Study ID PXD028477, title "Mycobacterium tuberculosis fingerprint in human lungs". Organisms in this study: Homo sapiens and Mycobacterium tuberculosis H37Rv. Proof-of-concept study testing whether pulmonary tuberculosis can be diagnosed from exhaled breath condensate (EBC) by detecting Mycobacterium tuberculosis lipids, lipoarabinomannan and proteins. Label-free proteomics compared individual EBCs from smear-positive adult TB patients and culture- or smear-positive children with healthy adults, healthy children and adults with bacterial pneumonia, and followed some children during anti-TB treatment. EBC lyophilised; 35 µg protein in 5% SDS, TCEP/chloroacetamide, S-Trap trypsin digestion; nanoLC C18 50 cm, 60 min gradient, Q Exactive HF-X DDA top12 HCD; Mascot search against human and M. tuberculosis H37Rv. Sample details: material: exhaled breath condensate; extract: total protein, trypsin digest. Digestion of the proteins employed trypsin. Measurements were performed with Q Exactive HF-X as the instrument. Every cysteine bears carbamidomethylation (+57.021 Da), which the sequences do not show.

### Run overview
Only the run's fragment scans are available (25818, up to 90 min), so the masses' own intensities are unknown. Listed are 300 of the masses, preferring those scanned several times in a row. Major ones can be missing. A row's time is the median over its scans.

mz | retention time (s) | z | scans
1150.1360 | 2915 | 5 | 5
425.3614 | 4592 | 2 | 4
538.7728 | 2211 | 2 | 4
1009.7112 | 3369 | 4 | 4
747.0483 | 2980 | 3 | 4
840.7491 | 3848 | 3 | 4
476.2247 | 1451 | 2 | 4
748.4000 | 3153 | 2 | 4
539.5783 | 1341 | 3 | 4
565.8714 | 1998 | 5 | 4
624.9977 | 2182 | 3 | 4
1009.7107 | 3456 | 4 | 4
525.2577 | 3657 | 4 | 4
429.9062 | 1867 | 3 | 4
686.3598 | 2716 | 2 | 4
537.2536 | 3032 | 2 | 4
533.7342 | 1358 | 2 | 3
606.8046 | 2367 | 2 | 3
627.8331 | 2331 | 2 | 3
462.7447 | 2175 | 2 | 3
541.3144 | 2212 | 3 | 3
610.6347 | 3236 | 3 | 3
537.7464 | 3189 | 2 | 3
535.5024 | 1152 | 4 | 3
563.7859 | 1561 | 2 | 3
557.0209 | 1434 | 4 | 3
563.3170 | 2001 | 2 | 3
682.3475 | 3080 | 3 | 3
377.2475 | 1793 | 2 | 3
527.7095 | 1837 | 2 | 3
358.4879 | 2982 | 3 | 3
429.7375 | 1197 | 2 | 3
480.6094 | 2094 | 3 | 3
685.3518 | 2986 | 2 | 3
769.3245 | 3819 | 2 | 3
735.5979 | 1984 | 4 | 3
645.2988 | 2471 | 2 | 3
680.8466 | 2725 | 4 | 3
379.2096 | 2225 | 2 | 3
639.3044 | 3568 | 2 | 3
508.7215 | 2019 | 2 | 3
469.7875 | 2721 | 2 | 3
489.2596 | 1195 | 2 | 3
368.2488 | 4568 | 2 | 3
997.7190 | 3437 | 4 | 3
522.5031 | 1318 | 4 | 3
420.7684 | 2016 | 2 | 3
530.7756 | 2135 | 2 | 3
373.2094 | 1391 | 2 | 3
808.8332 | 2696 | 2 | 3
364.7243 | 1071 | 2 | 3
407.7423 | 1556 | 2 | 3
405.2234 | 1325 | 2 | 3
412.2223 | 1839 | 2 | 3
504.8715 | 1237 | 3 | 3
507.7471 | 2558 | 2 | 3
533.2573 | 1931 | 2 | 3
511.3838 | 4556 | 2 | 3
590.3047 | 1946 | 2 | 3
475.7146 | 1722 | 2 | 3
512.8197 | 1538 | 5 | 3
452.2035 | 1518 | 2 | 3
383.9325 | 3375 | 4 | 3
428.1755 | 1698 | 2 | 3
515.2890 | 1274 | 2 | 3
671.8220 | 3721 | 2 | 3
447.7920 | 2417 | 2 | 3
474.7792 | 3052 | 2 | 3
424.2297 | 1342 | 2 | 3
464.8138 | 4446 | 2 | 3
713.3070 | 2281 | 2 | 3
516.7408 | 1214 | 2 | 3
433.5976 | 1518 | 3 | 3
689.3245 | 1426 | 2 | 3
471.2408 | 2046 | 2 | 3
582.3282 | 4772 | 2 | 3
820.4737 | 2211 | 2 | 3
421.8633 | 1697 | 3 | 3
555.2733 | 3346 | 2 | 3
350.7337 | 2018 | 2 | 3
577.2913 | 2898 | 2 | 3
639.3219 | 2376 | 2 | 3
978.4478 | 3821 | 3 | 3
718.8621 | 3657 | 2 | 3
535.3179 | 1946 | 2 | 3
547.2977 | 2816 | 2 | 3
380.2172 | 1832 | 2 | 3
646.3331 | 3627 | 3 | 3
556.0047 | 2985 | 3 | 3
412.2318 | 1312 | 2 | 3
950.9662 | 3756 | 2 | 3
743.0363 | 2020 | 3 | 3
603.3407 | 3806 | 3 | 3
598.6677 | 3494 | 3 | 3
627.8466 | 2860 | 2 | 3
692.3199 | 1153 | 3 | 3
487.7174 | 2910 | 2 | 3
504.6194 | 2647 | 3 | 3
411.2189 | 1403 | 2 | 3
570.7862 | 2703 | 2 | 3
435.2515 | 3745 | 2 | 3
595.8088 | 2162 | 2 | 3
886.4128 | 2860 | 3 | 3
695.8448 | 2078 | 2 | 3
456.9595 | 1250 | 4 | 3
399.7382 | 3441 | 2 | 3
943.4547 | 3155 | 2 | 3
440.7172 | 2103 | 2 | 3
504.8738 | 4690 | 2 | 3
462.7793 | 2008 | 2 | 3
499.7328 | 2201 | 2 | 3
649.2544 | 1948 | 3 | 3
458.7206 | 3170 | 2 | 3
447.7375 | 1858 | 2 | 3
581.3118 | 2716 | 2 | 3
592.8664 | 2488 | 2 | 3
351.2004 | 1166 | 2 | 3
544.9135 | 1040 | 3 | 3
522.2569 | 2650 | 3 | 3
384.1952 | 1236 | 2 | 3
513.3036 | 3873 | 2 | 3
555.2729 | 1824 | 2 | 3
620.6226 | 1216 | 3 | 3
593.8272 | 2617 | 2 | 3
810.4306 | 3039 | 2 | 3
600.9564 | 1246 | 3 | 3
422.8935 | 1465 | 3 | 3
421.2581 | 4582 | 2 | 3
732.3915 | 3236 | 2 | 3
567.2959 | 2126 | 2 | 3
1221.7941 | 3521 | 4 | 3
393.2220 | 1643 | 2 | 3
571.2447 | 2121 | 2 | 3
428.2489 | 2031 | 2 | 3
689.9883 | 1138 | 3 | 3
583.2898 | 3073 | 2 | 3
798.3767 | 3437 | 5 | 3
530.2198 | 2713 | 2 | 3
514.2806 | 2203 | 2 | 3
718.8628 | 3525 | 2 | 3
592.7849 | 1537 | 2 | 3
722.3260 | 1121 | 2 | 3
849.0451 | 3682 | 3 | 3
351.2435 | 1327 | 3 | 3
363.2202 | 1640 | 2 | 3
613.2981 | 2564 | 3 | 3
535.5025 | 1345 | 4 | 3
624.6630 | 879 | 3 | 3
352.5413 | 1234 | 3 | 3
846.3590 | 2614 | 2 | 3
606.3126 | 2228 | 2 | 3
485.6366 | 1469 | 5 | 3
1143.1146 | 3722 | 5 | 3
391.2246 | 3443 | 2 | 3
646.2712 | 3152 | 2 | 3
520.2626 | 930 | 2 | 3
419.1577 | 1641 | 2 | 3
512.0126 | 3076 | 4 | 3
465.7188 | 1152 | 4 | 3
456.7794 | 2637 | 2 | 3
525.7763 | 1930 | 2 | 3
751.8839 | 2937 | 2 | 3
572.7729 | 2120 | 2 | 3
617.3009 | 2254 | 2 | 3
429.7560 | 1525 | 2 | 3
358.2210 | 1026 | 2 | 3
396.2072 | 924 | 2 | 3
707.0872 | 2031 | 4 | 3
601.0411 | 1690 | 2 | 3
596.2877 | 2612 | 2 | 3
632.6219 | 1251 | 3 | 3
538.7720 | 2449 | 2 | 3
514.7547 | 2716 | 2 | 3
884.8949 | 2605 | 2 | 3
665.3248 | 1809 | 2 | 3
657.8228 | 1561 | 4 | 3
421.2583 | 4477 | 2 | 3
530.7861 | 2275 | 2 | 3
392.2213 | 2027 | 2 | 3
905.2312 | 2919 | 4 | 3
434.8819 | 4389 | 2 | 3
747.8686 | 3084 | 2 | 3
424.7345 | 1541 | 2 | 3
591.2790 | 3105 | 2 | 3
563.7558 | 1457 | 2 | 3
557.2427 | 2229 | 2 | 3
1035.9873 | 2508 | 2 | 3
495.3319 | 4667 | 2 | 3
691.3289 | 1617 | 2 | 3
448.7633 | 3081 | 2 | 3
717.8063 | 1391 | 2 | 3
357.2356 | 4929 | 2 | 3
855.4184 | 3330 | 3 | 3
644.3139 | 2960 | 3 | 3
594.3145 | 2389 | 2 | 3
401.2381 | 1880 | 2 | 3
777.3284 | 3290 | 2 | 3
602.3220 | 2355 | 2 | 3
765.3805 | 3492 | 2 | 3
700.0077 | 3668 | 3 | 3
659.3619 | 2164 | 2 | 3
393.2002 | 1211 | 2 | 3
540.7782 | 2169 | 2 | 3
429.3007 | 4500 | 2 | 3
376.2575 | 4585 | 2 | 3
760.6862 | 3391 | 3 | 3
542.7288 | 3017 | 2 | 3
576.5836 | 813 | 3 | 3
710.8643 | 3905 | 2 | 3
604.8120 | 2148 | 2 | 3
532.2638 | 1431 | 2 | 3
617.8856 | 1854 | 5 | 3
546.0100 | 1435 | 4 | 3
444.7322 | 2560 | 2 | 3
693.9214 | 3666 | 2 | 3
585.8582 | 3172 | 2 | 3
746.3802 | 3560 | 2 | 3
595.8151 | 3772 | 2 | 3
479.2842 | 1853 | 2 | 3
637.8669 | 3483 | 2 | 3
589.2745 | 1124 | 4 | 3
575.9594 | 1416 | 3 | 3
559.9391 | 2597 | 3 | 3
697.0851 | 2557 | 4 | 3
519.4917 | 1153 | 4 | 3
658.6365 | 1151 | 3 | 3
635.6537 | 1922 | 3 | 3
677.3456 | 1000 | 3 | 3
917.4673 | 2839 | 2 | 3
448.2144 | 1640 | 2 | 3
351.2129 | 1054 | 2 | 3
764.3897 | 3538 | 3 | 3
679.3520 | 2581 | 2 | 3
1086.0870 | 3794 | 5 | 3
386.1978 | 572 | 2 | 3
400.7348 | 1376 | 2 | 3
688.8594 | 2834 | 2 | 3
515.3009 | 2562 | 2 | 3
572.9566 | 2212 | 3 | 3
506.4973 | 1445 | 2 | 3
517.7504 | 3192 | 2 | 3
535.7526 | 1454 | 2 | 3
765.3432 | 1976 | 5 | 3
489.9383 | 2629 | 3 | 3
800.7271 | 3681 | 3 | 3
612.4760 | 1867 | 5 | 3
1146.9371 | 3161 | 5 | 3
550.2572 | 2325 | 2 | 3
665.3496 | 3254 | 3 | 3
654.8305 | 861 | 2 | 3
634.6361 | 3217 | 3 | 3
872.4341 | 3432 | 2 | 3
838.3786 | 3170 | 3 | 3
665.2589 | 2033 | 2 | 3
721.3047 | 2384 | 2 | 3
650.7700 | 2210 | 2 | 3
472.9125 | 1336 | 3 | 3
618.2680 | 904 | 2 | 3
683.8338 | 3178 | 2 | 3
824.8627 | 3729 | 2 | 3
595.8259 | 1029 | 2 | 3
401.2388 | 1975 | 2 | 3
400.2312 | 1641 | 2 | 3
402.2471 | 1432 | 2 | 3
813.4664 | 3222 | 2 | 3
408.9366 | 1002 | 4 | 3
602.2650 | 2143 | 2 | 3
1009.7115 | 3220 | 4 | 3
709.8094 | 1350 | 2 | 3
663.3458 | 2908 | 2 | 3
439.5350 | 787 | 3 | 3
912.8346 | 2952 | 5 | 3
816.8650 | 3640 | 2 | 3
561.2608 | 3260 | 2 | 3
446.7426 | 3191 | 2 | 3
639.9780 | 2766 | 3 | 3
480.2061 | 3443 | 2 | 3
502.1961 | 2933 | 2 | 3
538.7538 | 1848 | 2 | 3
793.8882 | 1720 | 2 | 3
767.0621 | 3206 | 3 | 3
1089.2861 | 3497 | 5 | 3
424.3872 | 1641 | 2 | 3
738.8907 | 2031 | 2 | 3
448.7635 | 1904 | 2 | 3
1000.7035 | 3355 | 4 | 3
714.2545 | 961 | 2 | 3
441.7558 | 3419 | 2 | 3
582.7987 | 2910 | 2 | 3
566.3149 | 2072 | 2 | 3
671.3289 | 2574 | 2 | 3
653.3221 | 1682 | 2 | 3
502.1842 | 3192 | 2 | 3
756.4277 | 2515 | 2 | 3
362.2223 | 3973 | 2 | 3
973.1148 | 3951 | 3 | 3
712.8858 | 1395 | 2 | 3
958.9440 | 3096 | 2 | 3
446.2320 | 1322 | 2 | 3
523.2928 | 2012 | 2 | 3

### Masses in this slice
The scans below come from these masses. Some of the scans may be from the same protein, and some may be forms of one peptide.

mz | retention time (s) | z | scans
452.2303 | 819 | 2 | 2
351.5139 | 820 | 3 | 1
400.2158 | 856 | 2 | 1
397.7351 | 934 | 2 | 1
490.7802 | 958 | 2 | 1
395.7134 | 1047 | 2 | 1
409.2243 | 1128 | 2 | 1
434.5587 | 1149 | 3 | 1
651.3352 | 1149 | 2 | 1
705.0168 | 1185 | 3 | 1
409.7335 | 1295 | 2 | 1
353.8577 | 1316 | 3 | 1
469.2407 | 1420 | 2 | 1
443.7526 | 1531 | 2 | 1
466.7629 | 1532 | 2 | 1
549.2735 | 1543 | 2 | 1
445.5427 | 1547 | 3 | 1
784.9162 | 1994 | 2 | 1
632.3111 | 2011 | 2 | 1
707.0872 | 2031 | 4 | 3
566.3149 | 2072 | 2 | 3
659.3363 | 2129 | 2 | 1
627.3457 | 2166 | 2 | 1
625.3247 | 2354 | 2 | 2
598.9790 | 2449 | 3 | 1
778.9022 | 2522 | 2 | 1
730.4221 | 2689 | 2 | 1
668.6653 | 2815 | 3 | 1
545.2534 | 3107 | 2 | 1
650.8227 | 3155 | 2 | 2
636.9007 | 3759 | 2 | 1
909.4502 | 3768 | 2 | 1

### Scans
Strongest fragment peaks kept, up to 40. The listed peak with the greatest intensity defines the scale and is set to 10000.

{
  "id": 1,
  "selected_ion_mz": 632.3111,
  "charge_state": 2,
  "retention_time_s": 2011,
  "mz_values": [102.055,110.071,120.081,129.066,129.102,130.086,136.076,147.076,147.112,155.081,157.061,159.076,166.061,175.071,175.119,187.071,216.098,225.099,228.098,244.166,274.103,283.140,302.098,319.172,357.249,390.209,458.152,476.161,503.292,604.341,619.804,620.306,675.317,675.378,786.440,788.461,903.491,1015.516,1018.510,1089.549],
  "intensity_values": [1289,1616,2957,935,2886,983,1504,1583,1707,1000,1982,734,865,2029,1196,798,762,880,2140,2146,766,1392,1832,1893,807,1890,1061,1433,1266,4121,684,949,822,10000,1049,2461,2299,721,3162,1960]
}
Marked peaks:
mz,ion
175.12,y1 +R
319.17,y3 +GS
390.21,y4 +A
503.29,y5 +L
604.34,y6 +T
675.38,y7 +A
788.46,y8 +I
903.49,y9 +D
1018.51,y10 +D
1089.55,y11 +A
175.07,b2 +SS
476.16,b5 +ADD
157.06,b2-H2O
228.10,b3-H2O
458.15,b5-H2O
147.08,a2
129.07,internal AG
159.08,internal SA
187.07,internal AD
216.10,internal AGS
274.10,internal SAD
302.10,internal ADD
Suggested sequence: SSADDIATLAGSR [very high, 99%]
Protein: Lipoprotein LprA (lprA, P9WK55, Mycobacterium tuberculosis)

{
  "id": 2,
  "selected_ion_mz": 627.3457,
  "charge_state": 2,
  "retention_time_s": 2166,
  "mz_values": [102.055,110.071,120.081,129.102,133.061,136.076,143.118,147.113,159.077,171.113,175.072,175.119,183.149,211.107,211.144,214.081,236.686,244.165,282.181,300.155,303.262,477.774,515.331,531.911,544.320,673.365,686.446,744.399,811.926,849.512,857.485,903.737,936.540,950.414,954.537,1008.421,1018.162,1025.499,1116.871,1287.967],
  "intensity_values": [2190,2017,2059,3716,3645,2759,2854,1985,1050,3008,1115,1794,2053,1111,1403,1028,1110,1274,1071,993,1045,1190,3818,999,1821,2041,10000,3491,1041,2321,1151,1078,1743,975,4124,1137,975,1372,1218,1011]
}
Marked peaks:
mz,ion
175.12,y1 +R
544.32,y6
673.37,y7 +E
744.40,y8 +A
857.49,y9 +L
954.54,y10 +P
477.77,y10 2+
171.11,b2 +AV
300.16,b3 +E
143.12,a2
282.18,internal PLA
102.06,imm E
Suggested sequence: AVEPLAEAGAVAR [very high, 99%]
Protein: Ribonuclease VapC51 (vapC51, L0T5V6, Mycobacterium tuberculosis)

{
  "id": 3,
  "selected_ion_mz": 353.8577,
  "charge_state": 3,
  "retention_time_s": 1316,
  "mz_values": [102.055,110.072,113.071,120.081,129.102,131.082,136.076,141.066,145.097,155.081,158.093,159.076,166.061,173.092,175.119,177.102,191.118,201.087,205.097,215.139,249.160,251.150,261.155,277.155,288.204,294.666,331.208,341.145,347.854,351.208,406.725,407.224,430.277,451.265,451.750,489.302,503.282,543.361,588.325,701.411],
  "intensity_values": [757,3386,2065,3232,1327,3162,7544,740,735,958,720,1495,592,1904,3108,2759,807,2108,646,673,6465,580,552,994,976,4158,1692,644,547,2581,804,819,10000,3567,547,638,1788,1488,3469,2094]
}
Marked peaks:
mz,ion
175.12,y1 +R
288.20,y2 +L
451.27,y3 +Y
588.33,y4 +H
294.67,y4 2+
701.41,y5 +L
351.21,y5 2+
159.08,b2 +GT
158.09,y1-NH3
406.73,y6-H2O 2+
141.07,b2-H2O
341.15,b4-H2O
131.08,a2
347.85,prec-H2O 3+
145.10,internal TA-CO
155.08,internal TA-H2O
173.09,internal TA
201.09,internal AE
249.16,internal YL-CO
251.15,internal LH
277.16,internal YL
102.06,imm E
110.07,imm H
136.08,imm Y
407.22,y6-H2O 2+ isotope
Suggested sequence: GTAELHYLR [very high, 99%]
Protein: Long-chain-fatty-acid--CoA ligase FadD13 (fadD2, P95227, Mycobacterium tuberculosis)

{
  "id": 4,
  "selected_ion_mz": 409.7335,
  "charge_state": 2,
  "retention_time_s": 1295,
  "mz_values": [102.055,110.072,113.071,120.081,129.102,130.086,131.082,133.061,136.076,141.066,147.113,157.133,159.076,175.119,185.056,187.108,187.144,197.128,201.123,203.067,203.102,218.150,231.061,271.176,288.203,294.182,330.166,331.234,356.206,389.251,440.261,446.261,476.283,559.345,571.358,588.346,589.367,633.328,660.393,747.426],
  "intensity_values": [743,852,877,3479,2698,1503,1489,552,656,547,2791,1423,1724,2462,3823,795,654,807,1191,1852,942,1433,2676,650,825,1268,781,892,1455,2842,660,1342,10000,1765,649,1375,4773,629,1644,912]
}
Marked peaks:
mz,ion
147.11,y1 +K
218.15,y2 +A
331.23,y3 +L
446.26,y4 +D
559.35,y5 +L
660.39,y6 +T
747.43,y7 +S
159.08,b2 +AS
129.10,y1-H2O
130.09,y1-NH3
201.12,y2-NH3
141.07,b2-H2O
131.08,a2
330.17,internal TLD
Suggested sequence: ASTLDLAK [very high, 99%]
Protein: Uncharacterized glycosyl hydrolase Rv3401 (Rv3401, P9WN13, Mycobacterium tuberculosis)

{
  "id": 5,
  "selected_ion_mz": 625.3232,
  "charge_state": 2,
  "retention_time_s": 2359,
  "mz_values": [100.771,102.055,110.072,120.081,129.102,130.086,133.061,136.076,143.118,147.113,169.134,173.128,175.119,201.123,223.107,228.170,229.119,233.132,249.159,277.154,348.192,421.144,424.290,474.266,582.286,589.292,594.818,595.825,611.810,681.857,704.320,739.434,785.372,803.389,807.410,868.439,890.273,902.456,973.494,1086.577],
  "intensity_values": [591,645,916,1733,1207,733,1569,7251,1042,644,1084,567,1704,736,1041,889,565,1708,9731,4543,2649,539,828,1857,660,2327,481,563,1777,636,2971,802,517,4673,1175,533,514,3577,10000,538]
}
Marked peaks:
mz,ion
175.12,y1 +R
474.27,y4 +VAE
589.29,y5 +D
704.32,y6 +D
803.39,y7 +V
902.46,y8 +V
973.49,y9 +A
1086.58,y10 +I
277.15,b2 +YI
348.19,b3 +A
785.37,y7-H2O
249.16,a2
102.06,imm E
136.08,imm Y
Suggested sequence: YIAVVDDVAER [very high, 99%]
Protein: Protein translocase subunit SecA 1 (secA1, P9WGP5, Mycobacterium tuberculosis)

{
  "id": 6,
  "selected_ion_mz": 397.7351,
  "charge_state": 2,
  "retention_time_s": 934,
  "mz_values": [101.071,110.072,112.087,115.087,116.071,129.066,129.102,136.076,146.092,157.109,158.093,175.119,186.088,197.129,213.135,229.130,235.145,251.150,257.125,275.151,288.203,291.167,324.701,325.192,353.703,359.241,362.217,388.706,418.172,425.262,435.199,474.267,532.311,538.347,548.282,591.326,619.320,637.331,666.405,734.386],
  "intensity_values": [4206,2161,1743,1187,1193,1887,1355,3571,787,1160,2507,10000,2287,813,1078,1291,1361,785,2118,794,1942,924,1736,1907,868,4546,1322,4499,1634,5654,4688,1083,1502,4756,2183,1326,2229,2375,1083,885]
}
Marked peaks:
mz,ion
175.12,y1 +R
288.20,y2 +I
425.26,y3 +H
538.35,y4 +I
666.41,y5 +Q
362.22,y6 2+ +G
129.07,b2 +AG
257.13,b3 +Q
157.11,y1-H2O
158.09,y1-NH3
325.19,y5-NH3 2+
353.70,y6-NH3 2+
101.07,a2
229.13,a3
186.09,internal GQ
251.15,internal IH
110.07,imm H
112.09,imm R-NH3
Suggested sequence: AGQIHIR [very high, 99%]
Protein: Conserved protein (Rv3237c, O05882, Mycobacterium tuberculosis)

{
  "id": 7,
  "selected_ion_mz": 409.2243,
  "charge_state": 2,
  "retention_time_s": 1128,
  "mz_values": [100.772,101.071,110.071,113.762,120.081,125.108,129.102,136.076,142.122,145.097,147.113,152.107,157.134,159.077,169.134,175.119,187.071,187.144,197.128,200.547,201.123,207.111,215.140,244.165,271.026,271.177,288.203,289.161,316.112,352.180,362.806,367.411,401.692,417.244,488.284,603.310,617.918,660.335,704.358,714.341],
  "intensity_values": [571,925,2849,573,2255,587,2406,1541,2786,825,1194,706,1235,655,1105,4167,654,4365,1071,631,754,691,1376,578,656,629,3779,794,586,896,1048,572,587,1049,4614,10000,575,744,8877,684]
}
Marked peaks:
mz,ion
175.12,y1 +R
288.20,y2 +L
417.24,y3 +E
488.28,y4 +A
603.31,y5 +D
704.36,y6 +T
215.14,b2 +LT
271.18,y2-NH3
197.13,b2-H2O
187.14,a2
159.08,internal DA-CO
187.07,internal DA
316.11,internal DAE
Suggested sequence: LTDAELR [very high, 99%]
Protein: Protein translocase subunit SecA 1 (secA1, P9WGP5, Mycobacterium tuberculosis) (or a close relative)

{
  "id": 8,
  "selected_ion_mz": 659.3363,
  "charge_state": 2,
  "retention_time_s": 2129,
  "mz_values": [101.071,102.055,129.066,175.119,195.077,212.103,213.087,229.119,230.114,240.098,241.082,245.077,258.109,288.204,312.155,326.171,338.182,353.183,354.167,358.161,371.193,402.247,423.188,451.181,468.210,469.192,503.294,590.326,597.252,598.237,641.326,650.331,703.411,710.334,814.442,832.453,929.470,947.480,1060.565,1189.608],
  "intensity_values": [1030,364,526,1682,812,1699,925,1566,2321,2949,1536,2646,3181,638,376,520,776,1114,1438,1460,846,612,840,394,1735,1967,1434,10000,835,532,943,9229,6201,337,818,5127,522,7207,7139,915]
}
Marked peaks:
mz,ion
175.12,y1 +R
288.20,y2 +I
402.25,y3 +N
503.29,y4 +T
590.33,y5 +S
703.41,y6 +I
832.45,y7 +E
947.48,y8 +D
1060.57,y9 +L
1189.61,y10 +E
258.11,b2 +QE
371.19,b3 +L
814.44,y7-H2O
929.47,y8-H2O
240.10,b2-H2O
241.08,b2-NH3
353.18,b3-H2O
354.17,b3-NH3
468.21,b4-H2O
469.19,b4-NH3
597.25,b5-H2O
598.24,b5-NH3
710.33,b6-H2O
101.07,a1
230.11,a2
650.33,prec-H2O 2+
229.12,internal LD
245.08,internal DE
358.16,internal ELD
102.06,imm E
Suggested sequence: QELDEISTNIR [very high, 99%]
Protein: ESAT-6-like protein EsxB (esxB, P9WNK5, Mycobacterium tuberculosis)

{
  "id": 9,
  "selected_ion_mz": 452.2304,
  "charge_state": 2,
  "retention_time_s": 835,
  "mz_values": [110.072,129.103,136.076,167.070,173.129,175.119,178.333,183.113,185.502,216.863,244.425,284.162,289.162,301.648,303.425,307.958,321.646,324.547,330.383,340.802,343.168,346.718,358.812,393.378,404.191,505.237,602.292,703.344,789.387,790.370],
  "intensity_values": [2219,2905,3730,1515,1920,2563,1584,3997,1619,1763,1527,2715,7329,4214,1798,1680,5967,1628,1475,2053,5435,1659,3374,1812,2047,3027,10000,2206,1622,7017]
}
Marked peaks:
mz,ion
175.12,y1 +R
289.16,y2 +N
404.19,y3 +D
505.24,y4 +T
602.29,y5 +P
301.65,y5 2+
703.34,y6 +T
790.37,y7 +S
343.17,y6-H2O 2+
183.11,b2-H2O
284.16,b3-H2O
173.13,a2
Suggested sequence: ISTPTDNR [very high, 99%]
Protein: Probable conserved lipoprotein LppZ (lppZ, I6Y293, Mycobacterium tuberculosis)

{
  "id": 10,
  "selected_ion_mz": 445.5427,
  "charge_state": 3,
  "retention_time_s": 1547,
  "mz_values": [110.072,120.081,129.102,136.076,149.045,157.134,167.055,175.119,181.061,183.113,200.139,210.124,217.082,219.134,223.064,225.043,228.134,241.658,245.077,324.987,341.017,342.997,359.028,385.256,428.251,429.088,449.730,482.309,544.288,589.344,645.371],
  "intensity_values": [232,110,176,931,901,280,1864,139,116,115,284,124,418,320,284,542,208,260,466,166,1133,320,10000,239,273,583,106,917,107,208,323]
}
Marked peaks:
mz,ion
175.12,y1 +R
589.34,y5
449.73,y8 2+ +HGD
110.07,imm H
120.08,imm F
136.08,imm Y
Suggested sequence: YGSEHGDPFLGR [high, 90%]
Protein: ATP-dependent zinc metalloprotease FtsH (ftsH, P9WQN3, Mycobacterium tuberculosis)

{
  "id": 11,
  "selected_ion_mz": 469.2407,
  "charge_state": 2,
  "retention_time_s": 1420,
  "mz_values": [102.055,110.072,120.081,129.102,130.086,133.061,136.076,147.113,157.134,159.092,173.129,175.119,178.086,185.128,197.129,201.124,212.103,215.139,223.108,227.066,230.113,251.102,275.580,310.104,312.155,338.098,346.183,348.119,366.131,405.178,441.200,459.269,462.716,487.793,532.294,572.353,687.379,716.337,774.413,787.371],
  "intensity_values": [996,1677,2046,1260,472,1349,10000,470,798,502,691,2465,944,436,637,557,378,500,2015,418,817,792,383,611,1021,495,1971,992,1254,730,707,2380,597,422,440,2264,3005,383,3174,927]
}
Marked peaks:
mz,ion
175.12,y1 +R
346.18,y3 +GN
459.27,y4 +I
572.35,y5 +L
687.38,y6 +D
774.41,y7 +S
251.10,b2 +YS
366.13,b3 +D
348.12,b3-H2O
223.11,a2
136.08,imm Y
Suggested sequence: YSDLIGNR [very high, 99%]
Protein: Mce-family protein Mce1B (mce1B, O07414, Mycobacterium tuberculosis)

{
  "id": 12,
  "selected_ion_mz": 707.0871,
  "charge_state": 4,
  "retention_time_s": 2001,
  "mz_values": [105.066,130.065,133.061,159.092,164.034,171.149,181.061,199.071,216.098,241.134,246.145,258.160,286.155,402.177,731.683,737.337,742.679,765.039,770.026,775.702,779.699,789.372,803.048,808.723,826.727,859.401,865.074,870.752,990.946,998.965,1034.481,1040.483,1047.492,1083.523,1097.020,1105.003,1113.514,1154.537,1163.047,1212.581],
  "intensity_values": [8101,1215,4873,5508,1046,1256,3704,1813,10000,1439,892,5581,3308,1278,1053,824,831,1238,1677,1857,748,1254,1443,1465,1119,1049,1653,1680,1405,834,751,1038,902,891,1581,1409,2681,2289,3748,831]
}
Marked peaks: no assignments
Suggested sequence: unassigned

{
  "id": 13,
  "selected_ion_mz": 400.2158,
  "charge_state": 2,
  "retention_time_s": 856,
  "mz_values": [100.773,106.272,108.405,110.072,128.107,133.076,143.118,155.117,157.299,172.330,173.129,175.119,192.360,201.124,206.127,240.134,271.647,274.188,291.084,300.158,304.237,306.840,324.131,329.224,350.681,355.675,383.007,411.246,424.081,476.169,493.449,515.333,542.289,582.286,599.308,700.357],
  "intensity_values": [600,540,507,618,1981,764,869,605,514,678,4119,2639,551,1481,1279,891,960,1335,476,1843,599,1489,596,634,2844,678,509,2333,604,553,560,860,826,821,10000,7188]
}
Marked peaks:
mz,ion
175.12,y1 +R
274.19,y2 +V
411.25,y3 +H
542.29,y4 +M
271.65,y4 2+
599.31,y5 +G
300.16,y5 2+
700.36,y6 +T
350.68,y6 2+
201.12,b2 +VT
582.29,y5-NH3
240.13,b3-H2O
173.13,a2
110.07,imm H
Suggested sequence: VTGMHVR [very high, 99%]
Protein: Lipoprotein LprA (lprA, P9WK55, Mycobacterium tuberculosis)

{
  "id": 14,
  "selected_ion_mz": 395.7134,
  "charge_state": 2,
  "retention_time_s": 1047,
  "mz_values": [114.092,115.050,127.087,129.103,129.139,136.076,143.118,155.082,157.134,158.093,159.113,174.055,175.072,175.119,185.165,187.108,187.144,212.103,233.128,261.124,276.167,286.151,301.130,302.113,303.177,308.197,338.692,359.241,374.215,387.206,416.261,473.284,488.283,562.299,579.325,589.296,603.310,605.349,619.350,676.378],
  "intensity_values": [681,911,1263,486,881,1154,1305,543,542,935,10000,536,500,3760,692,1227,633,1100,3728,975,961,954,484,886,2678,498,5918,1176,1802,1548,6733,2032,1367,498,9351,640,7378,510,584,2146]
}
Marked peaks:
mz,ion
175.12,y1 +R
303.18,y2 +Q
416.26,y3 +L
579.33,y4 +Y
676.38,y5 +P
338.69,y5 2+
115.05,b2 +GG
212.10,b3 +P
158.09,y1-NH3
286.15,y2-NH3
562.30,y4-NH3
127.09,internal GP-CO
155.08,internal GP
233.13,internal PY-CO
261.12,internal PY
136.08,imm Y
Suggested sequence: GGPYLQR [very high, 99%]
Protein: Mce-family protein Mce1A (mce1A, Q79FZ9, Mycobacterium tuberculosis)

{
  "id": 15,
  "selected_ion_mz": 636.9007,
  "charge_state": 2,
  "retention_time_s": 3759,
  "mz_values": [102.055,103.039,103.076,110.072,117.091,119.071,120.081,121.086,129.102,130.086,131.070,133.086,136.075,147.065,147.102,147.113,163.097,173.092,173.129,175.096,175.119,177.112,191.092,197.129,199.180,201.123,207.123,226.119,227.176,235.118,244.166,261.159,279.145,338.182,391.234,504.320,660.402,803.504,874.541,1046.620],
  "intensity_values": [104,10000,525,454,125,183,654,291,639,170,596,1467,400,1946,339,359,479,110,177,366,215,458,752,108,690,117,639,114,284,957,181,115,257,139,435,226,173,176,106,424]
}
Marked peaks:
mz,ion
147.11,y1 +K
391.23,y3 +PF
504.32,y4 +L
803.50,y7 +TVV
874.54,y8 +A
1046.62,y10 +TA
227.18,b2 +II
129.10,y1-H2O
130.09,y1-NH3
199.18,a2
120.08,imm F
Suggested sequence: IITAATVVLPFK [high, 90%]
Protein: 3-isopropylmalate dehydratase small subunit (leuD, P9WK95, Mycobacterium tuberculosis)

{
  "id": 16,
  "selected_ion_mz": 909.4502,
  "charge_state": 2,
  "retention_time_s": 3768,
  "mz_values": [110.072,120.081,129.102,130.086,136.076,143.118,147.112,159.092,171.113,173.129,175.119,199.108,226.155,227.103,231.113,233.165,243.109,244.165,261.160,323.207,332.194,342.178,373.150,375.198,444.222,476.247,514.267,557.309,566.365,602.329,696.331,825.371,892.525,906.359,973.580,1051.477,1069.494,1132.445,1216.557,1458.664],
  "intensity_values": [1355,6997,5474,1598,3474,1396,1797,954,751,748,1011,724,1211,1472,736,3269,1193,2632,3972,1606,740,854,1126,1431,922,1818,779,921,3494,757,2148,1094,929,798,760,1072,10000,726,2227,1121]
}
Marked peaks:
mz,ion
147.11,y1 +K
375.20,y5
476.25,y6 +T
696.33,y8 +GY
825.37,y9 +E
1069.49,y11 +PF
1216.56,y12 +F
1458.66,y15 +GNA
261.16,b2 +IF
602.33,b6
129.10,y1-H2O
130.09,y1-NH3
1051.48,y11-H2O
514.27,b5-NH3
233.17,a2
243.11,internal GNA
342.18,internal VGNA
120.08,imm F
136.08,imm Y
Suggested sequence: IFVGNAFPFEGYTGGGGK [very high, 99%]
Protein: Long-chain-fatty-acid--CoA ligase FadD13 (fadD2, P95227, Mycobacterium tuberculosis)

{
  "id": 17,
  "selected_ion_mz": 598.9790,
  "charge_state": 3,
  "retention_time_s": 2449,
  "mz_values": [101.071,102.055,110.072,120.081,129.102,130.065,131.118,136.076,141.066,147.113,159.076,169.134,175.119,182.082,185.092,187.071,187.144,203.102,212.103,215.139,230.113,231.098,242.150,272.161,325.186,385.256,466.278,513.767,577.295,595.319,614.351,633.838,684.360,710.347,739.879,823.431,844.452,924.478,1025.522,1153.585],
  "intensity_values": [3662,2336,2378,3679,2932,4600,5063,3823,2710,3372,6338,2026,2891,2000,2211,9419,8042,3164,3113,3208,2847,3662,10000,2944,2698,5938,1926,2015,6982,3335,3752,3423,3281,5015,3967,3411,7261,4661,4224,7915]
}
Marked peaks:
mz,ion
147.11,y1 +K
466.28,y3 +YR
595.32,y4 +E
710.35,y5 +D
823.43,y6 +L
924.48,y7 +T
1025.52,y8 +T
1153.59,y10 +GA
577.30,y10 2+
633.84,y11 2+ +I
684.36,y12 2+ +T
187.07,b2 +GE
129.10,y1-H2O
739.88,y13-NH3 2+
159.08,a2
272.16,a3
185.09,internal TT-H2O
187.14,internal TI-CO
203.10,internal TT
212.10,internal QT-H2O
215.14,internal TI
230.11,internal QT
242.15,internal LQ
101.07,imm Q
102.06,imm E
136.08,imm Y
Suggested sequence: GELQTIGATTLDEYRK [very high, 99%]
Protein: ATP-dependent Clp protease ATP-binding subunit ClpC1 (clpC1, P9WPC9, Mycobacterium tuberculosis)

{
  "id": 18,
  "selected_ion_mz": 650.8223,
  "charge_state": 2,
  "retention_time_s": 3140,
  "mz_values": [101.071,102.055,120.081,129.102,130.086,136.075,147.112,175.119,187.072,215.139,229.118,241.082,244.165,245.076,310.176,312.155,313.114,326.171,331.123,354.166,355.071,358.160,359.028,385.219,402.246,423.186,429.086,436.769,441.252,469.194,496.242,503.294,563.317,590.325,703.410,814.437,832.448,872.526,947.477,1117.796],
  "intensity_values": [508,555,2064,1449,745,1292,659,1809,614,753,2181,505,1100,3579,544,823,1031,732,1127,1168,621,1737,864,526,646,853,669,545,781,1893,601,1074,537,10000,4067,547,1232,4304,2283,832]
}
Compared with scan 8, this peptide measures about 17.03 Da lighter. The peaks in common include that scan's y1, y3, y4, y5, y6, y7 and y8. Shifted by that mass: that scan's b2 to 241.08, b3 to 354.17.
Marked peaks:
mz,ion
175.12,y1 +R
402.25,y3 +NI
503.29,y4 +T
590.33,y5 +S
703.41,y6 +I
832.45,y7 +E
947.48,y8 +D
241.08,b2 +(pyro)-QE
354.17,b3 +L
469.19,b4 +D
385.22,y3-NH3
814.44,y7-H2O
326.17,a3
229.12,internal LD
245.08,internal DE
358.16,internal ELD
101.07,imm Q
102.06,imm E
Suggested sequence: (pyro)-QELDEISTNIR [very high, 99%]
Protein: ESAT-6-like protein EsxB (esxB, P9WNK5, Mycobacterium tuberculosis)

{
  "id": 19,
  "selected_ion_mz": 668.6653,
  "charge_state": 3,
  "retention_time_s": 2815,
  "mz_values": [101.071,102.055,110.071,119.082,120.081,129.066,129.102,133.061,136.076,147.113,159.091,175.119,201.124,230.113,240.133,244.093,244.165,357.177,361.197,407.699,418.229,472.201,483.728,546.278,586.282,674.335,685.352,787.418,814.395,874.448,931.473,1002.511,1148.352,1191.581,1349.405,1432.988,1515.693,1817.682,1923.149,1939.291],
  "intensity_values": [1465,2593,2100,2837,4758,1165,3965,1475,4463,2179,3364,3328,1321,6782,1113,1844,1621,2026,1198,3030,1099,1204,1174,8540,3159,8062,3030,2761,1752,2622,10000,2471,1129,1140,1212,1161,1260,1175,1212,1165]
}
Marked peaks:
mz,ion
175.12,y1 +R
361.20,y2 +W
546.28,y4 +GQ
674.34,y5 +Q
787.42,y6 +L
874.45,y7 +S
931.47,y8 +G
1002.51,y9 +A
230.11,b2 +TQ
586.28,b5 +IDQ
685.35,b6 +V
814.40,b7 +E
129.07,internal AG
201.12,internal SL
244.09,internal DQ
357.18,internal QID
472.20,internal DQVE
101.07,imm Q
102.06,imm E
159.09,imm W
Suggested sequence: TQIDQVESTAGSLQGQWR [very high, 99%]
Protein: ESAT-6-like protein EsxB (esxB, P9WNK5, Mycobacterium tuberculosis)

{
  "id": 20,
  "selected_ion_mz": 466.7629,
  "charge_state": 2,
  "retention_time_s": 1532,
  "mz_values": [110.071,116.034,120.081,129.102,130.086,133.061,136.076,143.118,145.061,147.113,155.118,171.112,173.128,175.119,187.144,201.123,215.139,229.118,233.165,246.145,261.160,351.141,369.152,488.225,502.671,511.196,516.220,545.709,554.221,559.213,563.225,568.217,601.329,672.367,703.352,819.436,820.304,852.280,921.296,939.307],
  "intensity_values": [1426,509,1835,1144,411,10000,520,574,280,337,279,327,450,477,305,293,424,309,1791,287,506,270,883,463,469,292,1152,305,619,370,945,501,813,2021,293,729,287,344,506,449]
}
Marked peaks:
mz,ion
147.11,y1 +K
601.33,y7
672.37,y8 +A
819.44,y9 +F
261.16,b2 +IF
129.10,y1-H2O
130.09,y1-NH3
233.17,a2
120.08,imm F
Suggested sequence: IFAGPSGVGK [high, 85%]
Protein: ATP-dependent Clp protease ATP-binding subunit ClpC1 (clpC1, P9WPC9, Mycobacterium tuberculosis)

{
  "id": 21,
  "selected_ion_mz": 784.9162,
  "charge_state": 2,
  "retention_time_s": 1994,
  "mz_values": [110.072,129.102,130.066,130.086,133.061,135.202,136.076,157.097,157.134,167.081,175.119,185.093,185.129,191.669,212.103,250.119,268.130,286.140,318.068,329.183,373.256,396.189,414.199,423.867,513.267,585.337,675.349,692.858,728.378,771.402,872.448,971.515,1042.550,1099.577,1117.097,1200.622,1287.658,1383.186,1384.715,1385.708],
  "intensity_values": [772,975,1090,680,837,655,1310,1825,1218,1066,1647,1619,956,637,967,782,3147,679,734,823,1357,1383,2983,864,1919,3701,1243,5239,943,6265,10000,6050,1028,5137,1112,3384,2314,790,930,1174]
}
Marked peaks:
mz,ion
175.12,y1 +R
373.26,y3 +VV
585.34,y5 +PD
771.40,y7 +GE
872.45,y8 +T
971.52,y9 +V
1042.55,y10 +A
1099.58,y11 +G
1200.62,y12 +T
1287.66,y13 +S
1384.72,y14 +P
692.86,y14 2+
728.38,y15 2+ +A
185.13,b2 +LA
513.27,y10-NH3 2+
157.13,a2
157.10,internal PS-CO
167.08,internal PS-H2O
185.09,internal PS
268.13,internal PST-H2O
286.14,internal PST
329.18,internal TGAV
414.20,internal PSTGA
1385.71,y14 isotope
Suggested sequence: LAPSTGAVTGEPDVVR [very high, 99%]
Protein: Probable conserved lipoprotein LppZ (lppZ, I6Y293, Mycobacterium tuberculosis)

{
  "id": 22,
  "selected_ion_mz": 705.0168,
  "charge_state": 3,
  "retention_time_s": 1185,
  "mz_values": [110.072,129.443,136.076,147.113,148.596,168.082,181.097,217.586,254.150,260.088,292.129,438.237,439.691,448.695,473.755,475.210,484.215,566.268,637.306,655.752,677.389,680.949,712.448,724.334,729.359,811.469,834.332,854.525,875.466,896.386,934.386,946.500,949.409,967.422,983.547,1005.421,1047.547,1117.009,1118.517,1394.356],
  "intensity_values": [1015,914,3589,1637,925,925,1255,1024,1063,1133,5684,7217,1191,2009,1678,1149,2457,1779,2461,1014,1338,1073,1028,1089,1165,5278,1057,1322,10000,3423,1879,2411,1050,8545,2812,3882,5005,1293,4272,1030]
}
Marked peaks:
mz,ion
147.11,y1 +K
875.47,y8
438.24,y8 2+
946.50,y9 +A
473.76,y9 2+
1047.55,y10 +T
566.27,b7
637.31,b8 +A
724.33,b9 +S
896.39,b11 +GD
448.70,b11 2+
967.42,b12 +A
484.22,b12 2+
811.47,y8-CH4SO
983.55,y10-CH4SO
439.69,b11-H2O 2+
949.41,b12-H2O
475.21,b12-H2O 2+
260.09,internal SGD
110.07,imm H
Suggested sequence: GAHTGAAASGDAVTAPM(ox)QGTVVK [high, 90%]
Protein: Biotin-dependent acyl-coenzyme A carboxylase alpha3 subunit (accA3, P96890, Mycobacterium tuberculosis)

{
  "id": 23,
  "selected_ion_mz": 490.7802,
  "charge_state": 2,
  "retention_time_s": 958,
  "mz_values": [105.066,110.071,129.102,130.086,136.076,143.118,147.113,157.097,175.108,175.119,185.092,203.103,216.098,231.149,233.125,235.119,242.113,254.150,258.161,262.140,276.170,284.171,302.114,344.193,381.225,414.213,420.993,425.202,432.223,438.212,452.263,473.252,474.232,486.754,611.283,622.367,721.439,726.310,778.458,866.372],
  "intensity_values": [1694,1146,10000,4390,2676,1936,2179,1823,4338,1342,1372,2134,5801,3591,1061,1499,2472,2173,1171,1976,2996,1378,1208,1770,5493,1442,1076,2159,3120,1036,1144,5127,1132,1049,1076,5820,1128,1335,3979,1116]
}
Marked peaks:
mz,ion
147.11,y1 +K
284.17,y2 +H
381.23,y3 +P
452.26,y4 +A
622.37,y6 +GL
721.44,y7 +V
778.46,y8 +G
203.10,b2 +TT
129.10,y1-H2O
130.09,y1-NH3
185.09,b2-H2O
242.11,b3-H2O
175.11,a2
110.07,imm H
Suggested sequence: TTGVGLAPHK [very high, 99%]
Protein: Probable acyl-CoA dehydrogenase FadE24 (fadE24, P95187, Mycobacterium tuberculosis)

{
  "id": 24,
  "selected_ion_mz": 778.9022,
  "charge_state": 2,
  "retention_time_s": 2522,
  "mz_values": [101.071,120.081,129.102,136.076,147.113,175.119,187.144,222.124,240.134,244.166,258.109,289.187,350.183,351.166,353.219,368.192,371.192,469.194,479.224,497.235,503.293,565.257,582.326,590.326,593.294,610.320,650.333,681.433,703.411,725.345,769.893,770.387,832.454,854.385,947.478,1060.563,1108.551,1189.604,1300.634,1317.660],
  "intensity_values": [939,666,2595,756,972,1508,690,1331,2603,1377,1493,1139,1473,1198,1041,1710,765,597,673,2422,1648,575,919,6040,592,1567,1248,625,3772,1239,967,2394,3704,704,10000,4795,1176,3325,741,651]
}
Compared with scan 18, this peptide measures about 256.16 Da heavier. Recurring here: scan 18's y1, y4, y5, y6, y7 and y8. Moved by the same mass: scan 18's b2 to 497.24 (b4 here), b3 to 610.32 (b5 here), b4 to 725.35 (b6 here).
Marked peaks:
mz,ion
175.12,y1 +R
503.29,y4 +TNI
590.33,y5 +S
703.41,y6 +I
832.45,y7 +E
947.48,y8 +D
1060.56,y9 +L
1189.60,y10 +E
1317.66,y11 +Q
240.13,b2 +(pyro)-QK
368.19,b3 +Q
497.24,b4 +E
610.32,b5 +L
725.35,b6 +D
854.39,b7 +E
1300.63,y11-NH3
650.33,y11-H2O 2+
222.12,b2-H2O
350.18,b3-H2O
351.17,b3-NH3
479.22,b4-H2O
593.29,b5-NH3
582.33,a5
769.89,prec-H2O 2+
770.39,prec-NH3 2+
258.11,internal QE
371.19,internal QEL
101.07,imm Q
Suggested sequence: (pyro)-QKQELDEISTNIR [very high, 99%]
Protein: ESAT-6-like protein EsxB (esxB, P9WNK5, Mycobacterium tuberculosis)

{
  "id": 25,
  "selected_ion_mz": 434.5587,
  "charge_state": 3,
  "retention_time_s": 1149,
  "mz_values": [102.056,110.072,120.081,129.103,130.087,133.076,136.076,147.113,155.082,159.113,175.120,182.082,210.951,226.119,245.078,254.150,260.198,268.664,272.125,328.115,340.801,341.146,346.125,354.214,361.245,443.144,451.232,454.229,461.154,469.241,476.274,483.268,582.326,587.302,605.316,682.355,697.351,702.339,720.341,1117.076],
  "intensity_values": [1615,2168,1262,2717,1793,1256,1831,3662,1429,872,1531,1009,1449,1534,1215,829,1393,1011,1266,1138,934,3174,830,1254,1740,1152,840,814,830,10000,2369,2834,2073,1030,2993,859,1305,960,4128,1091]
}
Marked peaks:
mz,ion
147.11,y1 +K
260.20,y2 +I
361.25,y3 +T
476.27,y4 +D
605.32,y5 +E
720.34,y6 +D
354.21,b4
469.24,b5 +D
582.33,b6 +L
697.35,b7 +D
129.10,y1-H2O
130.09,y1-NH3
587.30,y5-H2O
451.23,b5-H2O
226.12,b5-H2O 2+
155.08,internal PG
245.08,internal DE
328.12,internal EDT-H2O
341.15,internal PGAD
346.13,internal EDT
454.23,internal PGADL
461.15,internal DEDT
102.06,imm E
Suggested sequence: KPGADLDEDTIK [very high, 99%]
Protein: Long-chain-fatty-acid--CoA ligase FadD13 (fadD2, P95227, Mycobacterium tuberculosis)

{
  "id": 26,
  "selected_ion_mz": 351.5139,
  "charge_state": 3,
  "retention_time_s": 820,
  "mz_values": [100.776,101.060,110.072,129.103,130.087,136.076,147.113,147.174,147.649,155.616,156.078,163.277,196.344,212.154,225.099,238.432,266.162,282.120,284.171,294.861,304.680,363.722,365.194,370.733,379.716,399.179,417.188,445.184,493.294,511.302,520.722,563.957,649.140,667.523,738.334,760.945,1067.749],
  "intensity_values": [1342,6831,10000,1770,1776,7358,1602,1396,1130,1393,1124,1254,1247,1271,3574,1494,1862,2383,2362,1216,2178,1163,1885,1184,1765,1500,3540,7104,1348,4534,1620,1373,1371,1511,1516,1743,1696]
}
Marked peaks:
mz,ion
147.11,y1 +K
284.17,y2 +H
511.30,y5 +GGL
304.68,y6 2+ +P
225.10,b2 +HS
282.12,b3 +G
445.18,b4 +Y
129.10,y1-H2O
130.09,y1-NH3
266.16,y2-H2O
417.19,a4
365.19,internal GGLH
110.07,imm H
136.08,imm Y
Suggested sequence: HSGYPGGLHK [very high, 99%]
Protein: Large ribosomal subunit protein uL13 (rplM, P9WHE1, Mycobacterium tuberculosis)

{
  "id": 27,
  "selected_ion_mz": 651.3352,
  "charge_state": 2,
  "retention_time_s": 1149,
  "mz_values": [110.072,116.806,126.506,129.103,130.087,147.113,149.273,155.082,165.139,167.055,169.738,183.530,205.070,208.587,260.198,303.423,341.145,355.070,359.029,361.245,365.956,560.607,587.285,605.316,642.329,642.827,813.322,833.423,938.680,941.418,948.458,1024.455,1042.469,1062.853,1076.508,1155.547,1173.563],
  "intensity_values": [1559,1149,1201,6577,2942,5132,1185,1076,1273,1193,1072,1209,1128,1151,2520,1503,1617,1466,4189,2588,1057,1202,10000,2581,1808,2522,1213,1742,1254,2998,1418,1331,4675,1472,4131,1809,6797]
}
Same neutral mass as scan 25, at another charge and at about the same time. Recurring here: scan 25's y1, y2, y3 and y5.
Marked peaks:
mz,ion
147.11,y1 +K
260.20,y2 +I
361.25,y3 +T
605.32,y5 +ED
833.42,y7 +LD
948.46,y8 +D
1076.51,y10 +GA
1173.56,y11 +P
587.29,y11 2+
941.42,b9
1042.47,b10 +T
1155.55,b11 +I
129.10,y1-H2O
130.09,y1-NH3
1024.46,b10-H2O
642.33,prec-H2O 2+
642.83,prec-NH3 2+
155.08,internal PG
341.15,internal PGAD
Suggested sequence: KPGADLDEDTIK [very high, 99%]
Protein: Long-chain-fatty-acid--CoA ligase FadD13 (fadD2, P95227, Mycobacterium tuberculosis)

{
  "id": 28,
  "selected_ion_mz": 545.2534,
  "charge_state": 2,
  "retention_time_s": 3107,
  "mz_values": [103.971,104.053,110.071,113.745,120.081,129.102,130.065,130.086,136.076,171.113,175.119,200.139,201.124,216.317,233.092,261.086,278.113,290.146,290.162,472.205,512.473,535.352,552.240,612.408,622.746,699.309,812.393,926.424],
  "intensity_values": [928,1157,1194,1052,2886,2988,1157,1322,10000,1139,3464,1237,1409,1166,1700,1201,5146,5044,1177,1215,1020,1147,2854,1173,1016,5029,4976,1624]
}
Marked peaks:
mz,ion
175.12,y1 +R
290.15,y2 +D
552.24,y4 +FD
699.31,y5 +F
812.39,y6 +L
278.11,b2 +YN
261.09,b2-NH3
120.08,imm F
136.08,imm Y
Suggested sequence: YNLFFDDR [very high, 99%]
Protein: Protein Rv2204c (Rv2204c, P9WMN5, Mycobacterium tuberculosis)

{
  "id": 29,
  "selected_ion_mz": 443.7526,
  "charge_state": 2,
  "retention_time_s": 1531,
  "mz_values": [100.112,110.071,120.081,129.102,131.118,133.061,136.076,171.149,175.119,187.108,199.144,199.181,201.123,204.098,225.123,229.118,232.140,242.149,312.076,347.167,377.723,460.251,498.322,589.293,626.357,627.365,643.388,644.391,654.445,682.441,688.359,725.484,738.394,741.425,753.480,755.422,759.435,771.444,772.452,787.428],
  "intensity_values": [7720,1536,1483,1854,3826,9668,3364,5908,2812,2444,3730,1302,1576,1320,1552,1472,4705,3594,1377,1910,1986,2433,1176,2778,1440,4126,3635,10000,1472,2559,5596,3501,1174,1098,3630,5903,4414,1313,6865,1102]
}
Marked peaks:
mz,ion
175.12,y1 +R
232.14,y2 +G
347.17,y3 +D
460.25,y4 +I
589.29,y5 +E
688.36,y6 +V
787.43,y7 +V
199.14,b2 +VV
171.15,a2
Suggested sequence: VVVEIDGR [very high, 99%]
Protein: Biotin-dependent acyl-coenzyme A carboxylase alpha3 subunit (accA3, P96890, Mycobacterium tuberculosis) (or a close relative)

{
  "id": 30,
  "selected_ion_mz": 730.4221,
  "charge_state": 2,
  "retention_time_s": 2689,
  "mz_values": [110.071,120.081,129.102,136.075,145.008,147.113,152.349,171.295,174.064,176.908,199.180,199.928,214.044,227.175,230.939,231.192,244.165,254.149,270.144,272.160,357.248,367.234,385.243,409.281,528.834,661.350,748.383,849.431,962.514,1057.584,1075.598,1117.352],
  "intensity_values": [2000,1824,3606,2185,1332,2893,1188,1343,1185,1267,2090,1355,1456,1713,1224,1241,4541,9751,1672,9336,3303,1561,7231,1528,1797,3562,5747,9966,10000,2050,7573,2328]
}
Marked peaks:
mz,ion
147.11,y1 +K
244.17,y2 +P
661.35,y7
748.38,y8 +S
849.43,y9 +T
962.51,y10 +L
1075.60,y11 +I
272.16,b3 +ASI
385.24,b4 +I
129.10,y1-H2O
1057.58,y11-H2O
254.15,b3-H2O
367.23,b4-H2O
357.25,a4
199.18,internal II-CO
227.18,internal II
Suggested sequence: ASIIILTSGTTGTPK [very high, 99%]
Protein: Long-chain-fatty-acid--CoA ligase FadD13 (fadD2, P95227, Mycobacterium tuberculosis)

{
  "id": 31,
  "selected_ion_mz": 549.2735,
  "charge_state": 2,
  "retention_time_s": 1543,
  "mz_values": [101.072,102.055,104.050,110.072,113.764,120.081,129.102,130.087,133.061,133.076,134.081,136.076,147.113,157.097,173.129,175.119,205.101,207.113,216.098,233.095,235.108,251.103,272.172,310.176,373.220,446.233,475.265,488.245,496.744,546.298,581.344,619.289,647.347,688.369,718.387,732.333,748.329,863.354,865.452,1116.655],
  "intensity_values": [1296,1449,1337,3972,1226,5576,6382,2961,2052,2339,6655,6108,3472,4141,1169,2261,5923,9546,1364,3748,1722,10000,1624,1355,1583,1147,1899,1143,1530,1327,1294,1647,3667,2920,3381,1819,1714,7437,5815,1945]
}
Marked peaks:
mz,ion
175.12,y1 +R
475.27,y5
546.30,y6 +A
647.35,y7 +T
718.39,y8 +A
865.45,y9 +F
233.10,b2 +TM
205.10,a2
120.08,imm F
Suggested sequence: TMFATAGAATR [very high, 99%]
Protein: Probable acyl-CoA dehydrogenase FadE24 (fadE24, P95187, Mycobacterium tuberculosis)

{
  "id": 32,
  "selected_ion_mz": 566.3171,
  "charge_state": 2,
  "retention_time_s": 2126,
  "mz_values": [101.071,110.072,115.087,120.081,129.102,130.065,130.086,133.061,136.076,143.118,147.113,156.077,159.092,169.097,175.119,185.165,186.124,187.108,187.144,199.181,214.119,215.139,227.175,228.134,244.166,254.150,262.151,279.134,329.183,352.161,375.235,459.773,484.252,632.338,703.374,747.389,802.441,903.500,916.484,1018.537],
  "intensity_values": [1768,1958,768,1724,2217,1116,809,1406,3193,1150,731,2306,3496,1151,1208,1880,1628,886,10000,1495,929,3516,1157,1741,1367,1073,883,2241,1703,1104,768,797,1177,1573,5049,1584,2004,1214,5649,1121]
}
Marked peaks:
mz,ion
147.11,y1 +K
747.39,y7
1018.54,y10 +TGI
215.14,b2 +LT
129.10,y1-H2O
130.09,y1-NH3
254.15,b3-H2O
187.14,a2
244.17,a3
Suggested sequence: LTGITVDDVAK [high, 90%]
Protein: Probable glycine dehydrogenase (decarboxylating) (gcvP, P9WN53, Mycobacterium tuberculosis)
Likely co-fragmented peptide: TLNVAQELSR (2+, m/z 565.81): y1 175.12, y2 262.15, b3 329.18, y3 375.24, y5 632.34, y6 703.37, y7 802.44, y8 916.48

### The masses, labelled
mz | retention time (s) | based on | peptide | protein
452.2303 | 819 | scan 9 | ISTPTDNR | lppZ
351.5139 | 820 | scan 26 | HSGYPGGLHK | rplM
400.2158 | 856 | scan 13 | VTGMHVR | lprA
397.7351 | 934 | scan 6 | AGQIHIR | Conserved protein (O05882)
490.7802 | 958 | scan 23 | TTGVGLAPHK | fadE24
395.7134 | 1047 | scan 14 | GGPYLQR | mce1A
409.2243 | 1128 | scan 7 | LTDAELR | secA1 (or a close relative)
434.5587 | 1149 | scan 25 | KPGADLDEDTIK | fadD2
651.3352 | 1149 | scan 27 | KPGADLDEDTIK | fadD2
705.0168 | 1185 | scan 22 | GAHTGAAASGDAVTAPM(ox)QGTVVK | accA3
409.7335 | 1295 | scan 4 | ASTLDLAK | Rv3401
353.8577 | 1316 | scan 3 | GTAELHYLR | fadD2
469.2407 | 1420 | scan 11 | YSDLIGNR | mce1B
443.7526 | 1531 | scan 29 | VVVEIDGR | accA3 (or a close relative)
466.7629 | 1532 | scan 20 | IFAGPSGVGK | clpC1
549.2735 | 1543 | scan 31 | TMFATAGAATR | fadE24
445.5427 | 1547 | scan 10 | YGSEHGDPFLGR | ftsH
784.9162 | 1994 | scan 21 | LAPSTGAVTGEPDVVR | lppZ
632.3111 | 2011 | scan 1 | SSADDIATLAGSR | lprA
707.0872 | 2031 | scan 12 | unknown | -
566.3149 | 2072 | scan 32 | LTGITVDDVAK | gcvP
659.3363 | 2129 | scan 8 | QELDEISTNIR | esxB
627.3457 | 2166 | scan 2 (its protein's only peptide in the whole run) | AVEPLAEAGAVAR | vapC51 (rests on one peptide)
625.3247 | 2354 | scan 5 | YIAVVDDVAER | secA1
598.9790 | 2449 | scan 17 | GELQTIGATTLDEYRK | clpC1
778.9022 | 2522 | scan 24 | (pyro)-QKQELDEISTNIR | esxB
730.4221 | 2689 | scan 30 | ASIIILTSGTTGTPK | fadD2
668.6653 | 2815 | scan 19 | TQIDQVESTAGSLQGQWR | esxB
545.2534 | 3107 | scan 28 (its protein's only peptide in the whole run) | YNLFFDDR | Rv2204c (rests on one peptide)
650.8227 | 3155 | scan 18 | (pyro)-QELDEISTNIR | esxB
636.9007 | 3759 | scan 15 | IITAATVVLPFK | leuD
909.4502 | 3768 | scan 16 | IFVGNAFPFEGYTGGGGK | fadD2

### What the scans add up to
- Scans 1 and 13: 2 peptides of Lipoprotein LprA (lprA, P9WK55, Mycobacterium tuberculosis). These scans cover residues 60-66 and 179-191 of its 244 residues.
- Scans 3, 16, 25, 27 and 30: 4 peptides of Long-chain-fatty-acid--CoA ligase FadD13 (fadD2, P95227, Mycobacterium tuberculosis). These scans cover residues 26-34, 221-235, 417-434 and 511-522 of its 560 residues.
- Scans 5 and 7: 2 peptides of Protein translocase subunit SecA 1 (secA1, P9WGP5, Mycobacterium tuberculosis). These scans cover residues 34-40 and 416-426 of its 949 residues. 1 of the peptides could also come from a close relative.
- Scans 8, 18, 19 and 24: 3 peptides of ESAT-6-like protein EsxB (esxB, P9WNK5, Mycobacterium tuberculosis). These scans cover residues 27-44 and 65-77 of its 100 residues.
- Scans 9 and 21: 2 peptides of Probable conserved lipoprotein LppZ (lppZ, I6Y293, Mycobacterium tuberculosis). These scans cover residues 143-150 and 303-318 of its 373 residues.
- Scans 17 and 20: 2 peptides of ATP-dependent Clp protease ATP-binding subunit ClpC1 (clpC1, P9WPC9, Mycobacterium tuberculosis). These scans cover residues 315-330 and 550-559 of its 848 residues.
- Scans 22 and 29: 2 peptides of Biotin-dependent acyl-coenzyme A carboxylase alpha3 subunit (accA3, P96890, Mycobacterium tuberculosis). These scans cover residues 481-488 and 522-544 of its 600 residues. 1 of the peptides could also come from a close relative.
- Scans 23 and 31: 2 peptides of Probable acyl-CoA dehydrogenase FadE24 (fadE24, P95187, Mycobacterium tuberculosis). These scans cover residues 24-33 and 72-82 of its 468 residues.